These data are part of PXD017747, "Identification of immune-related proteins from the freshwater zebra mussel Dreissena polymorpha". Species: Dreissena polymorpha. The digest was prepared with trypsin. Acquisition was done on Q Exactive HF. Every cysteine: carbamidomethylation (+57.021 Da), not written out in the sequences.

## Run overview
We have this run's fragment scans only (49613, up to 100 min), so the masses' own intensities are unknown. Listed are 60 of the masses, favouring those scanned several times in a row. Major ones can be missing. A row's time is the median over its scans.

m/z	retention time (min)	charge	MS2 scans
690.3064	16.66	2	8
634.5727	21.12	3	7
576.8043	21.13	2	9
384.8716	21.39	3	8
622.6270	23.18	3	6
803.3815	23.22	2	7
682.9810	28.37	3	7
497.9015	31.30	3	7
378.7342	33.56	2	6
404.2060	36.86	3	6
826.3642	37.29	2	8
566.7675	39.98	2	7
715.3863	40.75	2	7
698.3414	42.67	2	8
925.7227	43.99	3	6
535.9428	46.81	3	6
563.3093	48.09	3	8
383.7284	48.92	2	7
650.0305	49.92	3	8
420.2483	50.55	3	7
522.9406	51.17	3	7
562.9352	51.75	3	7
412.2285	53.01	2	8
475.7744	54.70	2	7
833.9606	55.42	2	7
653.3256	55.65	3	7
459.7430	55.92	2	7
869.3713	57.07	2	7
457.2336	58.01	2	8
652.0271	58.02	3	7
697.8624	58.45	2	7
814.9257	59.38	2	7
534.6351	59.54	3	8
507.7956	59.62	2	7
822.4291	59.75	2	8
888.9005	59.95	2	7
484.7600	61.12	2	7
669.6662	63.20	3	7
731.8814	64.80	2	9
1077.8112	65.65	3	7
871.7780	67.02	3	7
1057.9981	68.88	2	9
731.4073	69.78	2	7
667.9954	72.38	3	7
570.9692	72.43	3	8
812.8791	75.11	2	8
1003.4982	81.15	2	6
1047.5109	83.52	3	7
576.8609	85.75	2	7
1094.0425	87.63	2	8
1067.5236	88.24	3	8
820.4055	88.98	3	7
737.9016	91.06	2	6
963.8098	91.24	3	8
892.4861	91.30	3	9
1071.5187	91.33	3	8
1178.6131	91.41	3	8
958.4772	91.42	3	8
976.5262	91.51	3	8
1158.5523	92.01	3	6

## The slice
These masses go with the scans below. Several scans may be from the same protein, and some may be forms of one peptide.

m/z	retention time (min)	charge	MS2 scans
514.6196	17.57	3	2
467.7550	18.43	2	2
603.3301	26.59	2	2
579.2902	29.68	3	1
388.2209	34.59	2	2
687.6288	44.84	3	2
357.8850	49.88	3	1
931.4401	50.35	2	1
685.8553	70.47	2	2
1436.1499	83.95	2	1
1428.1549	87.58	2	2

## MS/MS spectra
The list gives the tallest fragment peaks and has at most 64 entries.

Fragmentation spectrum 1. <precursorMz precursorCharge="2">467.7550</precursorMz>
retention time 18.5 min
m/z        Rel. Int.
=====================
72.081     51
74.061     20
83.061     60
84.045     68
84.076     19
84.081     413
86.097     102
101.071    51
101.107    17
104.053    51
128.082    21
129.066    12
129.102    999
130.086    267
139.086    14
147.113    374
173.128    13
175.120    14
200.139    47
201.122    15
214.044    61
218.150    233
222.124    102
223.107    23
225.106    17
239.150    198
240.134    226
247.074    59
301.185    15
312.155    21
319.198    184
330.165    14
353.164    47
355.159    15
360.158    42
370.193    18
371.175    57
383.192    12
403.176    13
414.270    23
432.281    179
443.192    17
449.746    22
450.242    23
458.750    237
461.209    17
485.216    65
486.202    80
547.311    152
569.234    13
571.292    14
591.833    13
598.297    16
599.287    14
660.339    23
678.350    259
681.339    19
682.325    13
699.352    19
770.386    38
Identified fragments: {"y1": 147.11, "y2": 218.15, "y3": 319.20, "y4": 432.28, "y5": 547.31, "y6": 678.35, "y1-H2O": 129.10, "y1-NH3": 130.09, "y2-H2O": 200.14, "y2-NH3": 201.12, "y3-H2O": 301.19, "y4-H2O": 414.27, "y6-H2O": 660.34, "b2-H2O": 239.15, "b2-NH3": 240.13, "b3-H2O": 370.19, "b3-NH3": 371.18, "b4-H2O": 485.22, "b4-NH3": 486.20, "b5-H2O": 598.30, "b5-NH3": 599.29, "b6-H2O": 699.35, "b7-H2O": 770.39, "a1": 101.07, "precursor-H2O++": 458.75, "int MD": 247.07, "int DLT-H2O": 312.16, "int DLT": 330.17, "int MDL": 360.16, "int MDLT": 461.21, "imm(T)": 74.06, "imm(Q-NH3)": 84.05, "imm(K-NH3)": 84.08, "imm(L/I)": 86.10, "imm(K)": 101.11, "imm(M)": 104.05}
Shortlist:
- QKMDLTAK (0.99)
Source protein: Malate dehydrogenase (DPMN_087807, A0A9D4KTC6)

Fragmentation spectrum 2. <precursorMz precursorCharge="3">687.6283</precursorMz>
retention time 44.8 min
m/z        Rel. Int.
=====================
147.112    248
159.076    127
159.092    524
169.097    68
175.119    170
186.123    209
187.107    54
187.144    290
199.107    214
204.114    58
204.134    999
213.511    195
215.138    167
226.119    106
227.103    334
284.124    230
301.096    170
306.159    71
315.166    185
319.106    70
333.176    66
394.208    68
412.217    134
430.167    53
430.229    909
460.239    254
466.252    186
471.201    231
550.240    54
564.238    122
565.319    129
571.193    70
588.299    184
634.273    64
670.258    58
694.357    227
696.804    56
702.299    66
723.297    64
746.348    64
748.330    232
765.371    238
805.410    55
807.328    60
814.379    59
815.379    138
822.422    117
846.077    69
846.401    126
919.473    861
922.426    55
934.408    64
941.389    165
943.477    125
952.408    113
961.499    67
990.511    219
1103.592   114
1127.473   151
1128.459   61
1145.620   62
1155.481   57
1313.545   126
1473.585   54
Identified fragments: {"y1": 147.11, "y2": 204.13, "y3": 333.18, "y4": 430.23, "y6": 588.30, "y7": 748.33, "y8": 934.41, "y13++": 814.38, "b2": 159.08, "b3": 319.11, "b5": 571.19, "b6": 670.26, "b8": 941.39, "b8++": 471.20, "b9": 1127.47, "b9++": 564.24, "b10": 1313.55, "b11": 1473.59, "y2-H2O": 186.12, "y2-NH3": 187.11, "y3-H2O": 315.17, "y4-H2O": 412.22, "b3-H2O": 301.10, "b13-H2O++": 807.33, "int TP": 199.11, "int PE": 227.10, "int PEG": 284.12, "imm(W)": 159.09}
Shortlist:
- ASCDHVRDWWCGTPEGK (0.99)
Source protein: Malate dehydrogenase (DPMN_087807, A0A9D4KTC6)

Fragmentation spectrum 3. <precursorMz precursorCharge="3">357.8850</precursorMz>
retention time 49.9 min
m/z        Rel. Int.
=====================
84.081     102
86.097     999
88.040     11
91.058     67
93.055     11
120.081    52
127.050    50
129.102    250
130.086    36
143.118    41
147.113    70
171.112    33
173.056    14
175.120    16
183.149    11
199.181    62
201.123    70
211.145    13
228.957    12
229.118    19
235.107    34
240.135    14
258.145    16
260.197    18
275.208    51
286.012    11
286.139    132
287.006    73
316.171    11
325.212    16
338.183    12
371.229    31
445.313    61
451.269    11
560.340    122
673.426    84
Identified fragments: {"y1": 147.11, "y2": 275.21, "y4": 445.31, "y5": 560.34, "y6": 673.43, "y8++": 451.27, "b2": 171.11, "b3": 286.14, "y1-H2O": 129.10, "y1-NH3": 130.09, "a2": 143.12, "a3": 258.15, "int GD": 173.06, "int DL-CO": 201.12, "int DL": 229.12, "imm(K-NH3)": 84.08, "imm(L/I)": 86.10, "imm(D)": 88.04}
Shortlist:
- IGDLIDGLKK (0.99)
Source protein: Integrin beta (DPMN_058430, A0A9D4C1R3)

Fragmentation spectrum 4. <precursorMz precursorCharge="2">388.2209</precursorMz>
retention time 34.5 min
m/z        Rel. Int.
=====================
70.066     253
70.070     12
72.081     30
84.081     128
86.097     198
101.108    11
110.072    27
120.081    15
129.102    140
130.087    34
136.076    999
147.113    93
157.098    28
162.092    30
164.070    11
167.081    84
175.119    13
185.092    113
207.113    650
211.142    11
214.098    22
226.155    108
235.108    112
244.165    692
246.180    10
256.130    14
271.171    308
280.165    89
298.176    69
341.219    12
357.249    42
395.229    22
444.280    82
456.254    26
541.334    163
Identified fragments: {"y1": 147.11, "y2": 244.17, "y3": 357.25, "y4": 444.28, "y5": 541.33, "y5++": 271.17, "b2": 235.11, "y1-H2O": 129.10, "y1-NH3": 130.09, "y2-H2O": 226.16, "y6-NH3++": 298.18, "a2": 207.11, "int PS-CO": 157.10, "int PS-H2O": 167.08, "int PS": 185.09, "int IP": 211.14, "int APS": 256.13, "int PSIP": 395.23, "imm(P)": 70.07, "imm(K-NH3)": 84.08, "imm(L/I)": 86.10, "imm(K)": 101.11, "imm(Y)": 136.08}
Shortlist:
- YAPSIPK (0.99)
Source protein: Malate dehydrogenase (DPMN_087807, A0A9D4KTC6)

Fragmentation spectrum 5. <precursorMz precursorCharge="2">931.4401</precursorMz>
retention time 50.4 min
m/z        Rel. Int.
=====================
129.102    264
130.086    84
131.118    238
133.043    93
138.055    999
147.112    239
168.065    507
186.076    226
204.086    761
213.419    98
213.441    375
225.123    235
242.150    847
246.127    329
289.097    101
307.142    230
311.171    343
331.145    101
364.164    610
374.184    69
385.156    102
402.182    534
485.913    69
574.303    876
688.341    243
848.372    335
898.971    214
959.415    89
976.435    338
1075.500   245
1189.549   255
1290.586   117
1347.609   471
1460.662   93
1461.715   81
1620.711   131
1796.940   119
Identified fragments: {"y1": 147.11, "y2": 307.14, "y3": 364.16, "y5": 574.30, "y6": 688.34, "y7": 848.37, "y8": 976.44, "y9": 1075.50, "y10": 1189.55, "y11": 1290.59, "y12": 1347.61, "y14": 1620.71, "b2": 242.15, "b3": 402.18, "y1-H2O": 129.10, "y1-NH3": 130.09, "y8-NH3": 959.42, "b2-NH3": 225.12, "b3-NH3": 385.16, "a3": 374.18, "int QC": 289.10, "int CLG": 331.15, "imm(C(cam))": 133.04}
Shortlist:
- IQCLGTNVQCNPIGCK (0.75)

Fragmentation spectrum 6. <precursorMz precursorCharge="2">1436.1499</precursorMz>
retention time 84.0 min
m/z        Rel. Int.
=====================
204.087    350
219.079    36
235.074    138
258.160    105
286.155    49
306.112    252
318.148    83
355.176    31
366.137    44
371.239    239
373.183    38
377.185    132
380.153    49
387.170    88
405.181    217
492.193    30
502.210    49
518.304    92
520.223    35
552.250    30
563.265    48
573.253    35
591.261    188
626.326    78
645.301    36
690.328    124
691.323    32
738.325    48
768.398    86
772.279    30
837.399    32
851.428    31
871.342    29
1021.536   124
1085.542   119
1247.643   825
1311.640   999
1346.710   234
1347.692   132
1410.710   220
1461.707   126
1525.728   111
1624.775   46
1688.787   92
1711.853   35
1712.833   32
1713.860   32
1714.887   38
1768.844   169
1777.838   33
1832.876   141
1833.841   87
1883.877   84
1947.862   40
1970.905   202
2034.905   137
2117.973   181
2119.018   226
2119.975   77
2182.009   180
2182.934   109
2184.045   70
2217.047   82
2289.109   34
Identified fragments: {"y3": 371.24, "y4": 518.30, "y6": 768.40, "y9": 1085.54, "y11": 1311.64, "y12": 1410.71, "y13": 1525.73, "y14": 1688.79, "y16": 1832.88, "y17": 1947.86, "y18": 2034.91, "y19": 2182.01, "b2": 286.16, "b3": 373.18, "b4": 520.22, "b5": 591.26, "b6": 690.33, "b7": 837.40, "y11-CH4SO": 1247.64, "y12-CH4SO": 1346.71, "y16-CH4SO": 1768.84, "y17-CH4SO": 1883.88, "y18-CH4SO": 1970.91, "y19-CH4SO": 2117.97, "y20-CH4SO": 2217.05, "b3-H2O": 355.18, "b4-H2O": 502.21, "b5-H2O": 573.25, "b6-CH4SO": 626.33, "a2": 258.16, "a5": 563.27, "int SM(ox)A": 306.11, "int M(ox)AV": 318.15, "int VSM(ox)A": 405.18}
Shortlist:
- WVSM(ox)AVFSDGSYDVPEGLM(ox)YSFPVR (0.99)
Source protein: Malate dehydrogenase (DPMN_087807, A0A9D4KTC6)

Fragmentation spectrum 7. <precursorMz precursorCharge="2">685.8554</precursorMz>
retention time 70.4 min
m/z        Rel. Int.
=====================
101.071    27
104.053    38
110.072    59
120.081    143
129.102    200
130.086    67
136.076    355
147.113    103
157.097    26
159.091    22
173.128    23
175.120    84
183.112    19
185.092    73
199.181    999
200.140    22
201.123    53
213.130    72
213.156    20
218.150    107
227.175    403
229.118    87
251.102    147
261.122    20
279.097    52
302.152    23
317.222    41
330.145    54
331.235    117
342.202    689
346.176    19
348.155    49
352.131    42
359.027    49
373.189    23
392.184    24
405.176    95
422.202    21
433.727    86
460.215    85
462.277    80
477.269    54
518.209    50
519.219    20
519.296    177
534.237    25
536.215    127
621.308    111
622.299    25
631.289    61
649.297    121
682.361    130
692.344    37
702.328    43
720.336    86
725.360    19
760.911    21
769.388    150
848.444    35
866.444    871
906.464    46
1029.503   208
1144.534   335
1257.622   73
Identified fragments: {"y1": 147.11, "y2": 218.15, "y3": 331.24, "y4": 462.28, "y5": 519.30, "y6": 682.36, "y7": 769.39, "y8": 866.44, "y8++": 433.73, "y9": 1029.50, "y10": 1144.53, "y11": 1257.62, "b2": 227.18, "b3": 342.20, "y1-H2O": 129.10, "y1-NH3": 130.09, "y2-H2O": 200.14, "y2-NH3": 201.12, "y8-H2O": 848.44, "a2": 199.18, "int PS-CO": 157.10, "int PS": 185.09, "int LD": 229.12, "int SY": 251.10, "int YP": 261.12, "int DY": 279.10, "int GML": 302.15, "int YPS-H2O": 330.15, "int YPS": 348.16, "int YGM": 352.13, "int GMLA": 373.19, "int LDY": 392.18, "int PSYG": 405.18, "int PSYGM": 536.22, "int PSYGML": 649.30, "imm(M)": 104.05, "imm(Y)": 136.08}
Shortlist:
- ILDYPSYGMLAK (0.99)
Source protein: Integrin beta (DPMN_058430, A0A9D4C1R3)

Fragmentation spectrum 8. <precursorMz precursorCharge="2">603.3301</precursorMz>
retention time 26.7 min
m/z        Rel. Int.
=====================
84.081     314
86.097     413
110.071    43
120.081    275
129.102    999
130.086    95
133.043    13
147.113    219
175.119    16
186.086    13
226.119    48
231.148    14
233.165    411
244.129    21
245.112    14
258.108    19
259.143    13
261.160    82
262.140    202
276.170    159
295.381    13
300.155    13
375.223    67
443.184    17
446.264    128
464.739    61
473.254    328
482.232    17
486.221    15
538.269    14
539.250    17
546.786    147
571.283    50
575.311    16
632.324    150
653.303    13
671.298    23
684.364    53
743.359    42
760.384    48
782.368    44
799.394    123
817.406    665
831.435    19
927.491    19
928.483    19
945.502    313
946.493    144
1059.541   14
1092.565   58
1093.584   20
Identified fragments: {"y1": 147.11, "y2": 262.14, "y3": 375.22, "y4": 446.26, "y5": 575.31, "y6": 632.32, "y8": 817.41, "y9": 945.50, "y9++": 473.25, "y10": 1092.57, "y10++": 546.79, "b2": 261.16, "b8": 831.44, "b10": 1059.54, "y1-H2O": 129.10, "y1-NH3": 130.09, "y2-H2O": 244.13, "y2-NH3": 245.11, "y8-H2O": 799.39, "y9-NH3": 928.48, "y9-NH3++": 464.74, "y10-NH3++": 538.27, "b9-NH3": 927.49, "a2": 233.17, "int GQ": 186.09, "int GEA": 258.11, "int FK": 276.17, "int ALD": 300.16, "imm(K-NH3)": 84.08, "imm(L/I)": 86.10, "imm(F)": 120.08}
Shortlist:
- IFKGQGEALDK (0.99)
Source protein: Malate dehydrogenase (DPMN_087807, A0A9D4KTC6)

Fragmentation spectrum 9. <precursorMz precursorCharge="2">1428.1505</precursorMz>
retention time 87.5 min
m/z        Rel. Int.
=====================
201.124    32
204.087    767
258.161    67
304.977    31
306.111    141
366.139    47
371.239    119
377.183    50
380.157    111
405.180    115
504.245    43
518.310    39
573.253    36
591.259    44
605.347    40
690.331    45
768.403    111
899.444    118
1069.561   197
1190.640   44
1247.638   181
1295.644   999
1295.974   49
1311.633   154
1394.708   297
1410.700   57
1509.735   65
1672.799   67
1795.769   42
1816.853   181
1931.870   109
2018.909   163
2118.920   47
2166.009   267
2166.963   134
Against scan 6, this peptide measures about 16.00 Da lighter. Recurring here: scan 6's b5, b6, y3, y4 and y6. Moved by the same mass: scan 6's y9 to 1069.56, y11 to 1295.64, y12 to 1394.71, y13 to 1509.74, y14 to 1672.80.
Identified fragments: {"y3": 371.24, "y4": 518.31, "y5": 605.35, "y6": 768.40, "y7": 899.44, "y9": 1069.56, "y11": 1295.64, "y12": 1394.71, "y13": 1509.74, "y14": 1672.80, "y16": 1816.85, "y17": 1931.87, "y18": 2018.91, "y19": 2166.01, "b5": 591.26, "b6": 690.33, "b5-H2O": 573.25, "a2": 258.16, "int SM(ox)A": 306.11, "int VSM(ox)A": 405.18}
Shortlist:
- WVSM(ox)AVFSDGSYDVPEGLMYSFPVR (0.99)
Source protein: Malate dehydrogenase (DPMN_087807, A0A9D4KTC6)

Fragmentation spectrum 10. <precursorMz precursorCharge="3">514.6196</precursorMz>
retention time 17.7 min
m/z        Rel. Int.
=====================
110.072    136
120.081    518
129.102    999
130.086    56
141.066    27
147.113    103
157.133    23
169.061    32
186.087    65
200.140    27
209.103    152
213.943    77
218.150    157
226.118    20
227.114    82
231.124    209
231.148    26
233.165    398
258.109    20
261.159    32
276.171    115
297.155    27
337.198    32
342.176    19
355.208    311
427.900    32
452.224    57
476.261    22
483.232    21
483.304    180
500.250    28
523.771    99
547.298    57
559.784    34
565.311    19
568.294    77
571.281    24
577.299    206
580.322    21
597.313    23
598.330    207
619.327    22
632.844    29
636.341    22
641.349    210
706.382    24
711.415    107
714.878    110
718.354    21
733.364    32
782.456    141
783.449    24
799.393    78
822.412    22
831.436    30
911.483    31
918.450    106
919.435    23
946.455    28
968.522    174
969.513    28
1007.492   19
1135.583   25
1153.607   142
Compared with scan 8, the neutral mass is about 336.19 Da heavier. Recurring here: that scan's b2, b8 and y1. Moved by the same mass: that scan's y2 to 598.33 (y5 here), y3 to 711.42 (y6 here), y4 to 782.46 (y7 here), y5 to 911.48 (y8 here), y6 to 968.52 (y9 here).
Identified fragments: {"y1": 147.11, "y2": 218.15, "y3": 355.21, "y4": 483.30, "y5": 598.33, "y6": 711.42, "y7": 782.46, "y8": 911.48, "y9": 968.52, "y11": 1153.61, "y11++": 577.30, "y12++": 641.35, "y12+++": 427.90, "y13++": 714.88, "b2": 261.16, "b8": 831.44, "y1-H2O": 129.10, "y1-NH3": 130.09, "y2-H2O": 200.14, "y3-H2O": 337.20, "y5-H2O": 580.32, "y11-H2O": 1135.58, "y11-H2O++": 568.29, "y12-NH3++": 632.84, "a2": 233.17, "int GQ": 186.09, "int HA": 209.10, "int GEA": 258.11, "int FK": 276.17, "int DKHA": 452.22, "imm(H)": 110.07, "imm(F)": 120.08}
Shortlist:
- IFKGQGEALDKHAK (0.99)
Source protein: Malate dehydrogenase (DPMN_087807, A0A9D4KTC6)

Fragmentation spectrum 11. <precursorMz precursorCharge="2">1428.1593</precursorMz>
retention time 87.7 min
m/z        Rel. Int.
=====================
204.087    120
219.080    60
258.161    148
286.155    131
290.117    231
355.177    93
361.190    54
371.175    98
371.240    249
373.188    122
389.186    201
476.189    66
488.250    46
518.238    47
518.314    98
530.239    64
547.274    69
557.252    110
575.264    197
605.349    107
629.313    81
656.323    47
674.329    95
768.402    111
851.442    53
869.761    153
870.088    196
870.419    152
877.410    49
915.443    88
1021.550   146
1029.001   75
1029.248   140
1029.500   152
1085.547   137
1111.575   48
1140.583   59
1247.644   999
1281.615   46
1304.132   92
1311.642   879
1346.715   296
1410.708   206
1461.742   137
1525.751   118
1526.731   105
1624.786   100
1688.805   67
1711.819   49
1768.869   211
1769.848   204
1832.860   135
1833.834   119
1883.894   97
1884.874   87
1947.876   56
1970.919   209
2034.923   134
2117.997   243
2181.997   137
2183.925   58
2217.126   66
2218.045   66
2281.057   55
The same precursor as scan 9 and at about the same time. A modification may sit on another residue here, which would move the fragments between the two sites. Recurring here: that scan's y3, y4, y5 and y6.
Identified fragments: {"y3": 371.24, "y4": 518.31, "y5": 605.35, "y6": 768.40, "y7": 915.44, "y9": 1085.55, "y11": 1311.64, "y12": 1410.71, "y13": 1525.75, "y14": 1688.81, "y16": 1832.86, "y17": 1947.88, "y18": 2034.92, "y19": 2182.00, "y20": 2281.06, "b2": 286.16, "b3": 373.19, "b5": 575.26, "b6": 674.33, "y7-CH4SO": 851.44, "y9-CH4SO": 1021.55, "y11-CH4SO": 1247.64, "y12-CH4SO": 1346.72, "y13-CH4SO": 1461.74, "y16-CH4SO": 1768.87, "y17-CH4SO": 1883.89, "y18-CH4SO": 1970.92, "y19-CH4SO": 2118.00, "b3-H2O": 355.18, "b5-H2O": 557.25, "b6-H2O": 656.32, "a2": 258.16, "a5": 547.27, "int SMA": 290.12, "int VSMA": 389.19}
Shortlist:
- WVSMAVFSDGSYDVPEGLM(ox)YSFPVR (0.99)
Source protein: Malate dehydrogenase (DPMN_087807, A0A9D4KTC6)

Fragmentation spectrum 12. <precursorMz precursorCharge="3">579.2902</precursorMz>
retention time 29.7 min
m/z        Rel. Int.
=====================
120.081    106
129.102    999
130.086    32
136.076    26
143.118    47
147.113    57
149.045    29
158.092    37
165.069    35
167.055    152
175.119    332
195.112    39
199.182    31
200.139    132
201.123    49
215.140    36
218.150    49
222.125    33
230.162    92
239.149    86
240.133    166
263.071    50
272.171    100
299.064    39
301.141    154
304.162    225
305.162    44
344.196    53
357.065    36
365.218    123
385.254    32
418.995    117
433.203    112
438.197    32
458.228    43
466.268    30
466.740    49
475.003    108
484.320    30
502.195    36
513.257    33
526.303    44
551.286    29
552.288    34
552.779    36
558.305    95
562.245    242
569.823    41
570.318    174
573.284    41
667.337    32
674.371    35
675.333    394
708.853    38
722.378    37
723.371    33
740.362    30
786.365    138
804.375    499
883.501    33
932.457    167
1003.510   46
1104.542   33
Identified fragments: {"y1": 175.12, "y2": 304.16, "y3": 433.20, "y4": 562.25, "y5": 675.33, "y6": 804.38, "y7": 932.46, "y8": 1003.51, "y9": 1104.54, "y9++": 552.78, "y12++": 740.36, "b8++": 466.74, "y1-NH3": 158.09, "y6-H2O": 786.37, "b2-H2O": 239.15, "b2-NH3": 240.13, "b2-H2O++": 120.08, "b4-NH3": 502.20, "b8-NH3++": 458.23, "precursor-H2O+++": 573.28, "int AK": 200.14, "int LT": 215.14, "int M(ox)D": 263.07}
Shortlist:
- QKM(ox)DLTAKELEEER (0.99)
Source protein: Malate dehydrogenase (DPMN_087807, A0A9D4KTC6)

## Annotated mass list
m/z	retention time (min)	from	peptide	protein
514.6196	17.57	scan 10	IFKGQGEALDKHAK	Malate dehydrogenase (A0A9D4KTC6)
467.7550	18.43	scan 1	QKMDLTAK	Malate dehydrogenase (A0A9D4KTC6)
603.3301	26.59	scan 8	IFKGQGEALDK	Malate dehydrogenase (A0A9D4KTC6)
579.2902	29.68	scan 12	QKM(ox)DLTAKELEEER	Malate dehydrogenase (A0A9D4KTC6)
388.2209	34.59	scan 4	YAPSIPK	Malate dehydrogenase (A0A9D4KTC6)
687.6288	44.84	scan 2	ASCDHVRDWWCGTPEGK	Malate dehydrogenase (A0A9D4KTC6)
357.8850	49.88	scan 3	IGDLIDGLKK	Integrin beta (A0A9D4C1R3)
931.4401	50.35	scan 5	IQCLGTNVQCNPIGCK (uncertain)	-
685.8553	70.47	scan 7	ILDYPSYGMLAK	Integrin beta (A0A9D4C1R3)
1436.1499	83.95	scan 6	WVSM(ox)AVFSDGSYDVPEGLM(ox)YSFPVR	Malate dehydrogenase (A0A9D4KTC6)
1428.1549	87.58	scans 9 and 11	WVSMAVFSDGSYDVPEGLM(ox)YSFPVR	Malate dehydrogenase (A0A9D4KTC6)

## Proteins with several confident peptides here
- Scans 1, 2, 4, 6, 8, 9, 10, 11 and 12: 7 peptides of Malate dehydrogenase (DPMN_087807, A0A9D4KTC6). These scans cover residues 108-121, 143-149, 249-290 and 311-324 of its 333 residues.
- Scans 3 and 7: 2 peptides of Integrin beta (DPMN_058430, A0A9D4C1R3). These scans cover residues 147-156 and 308-319 of its 519 residues.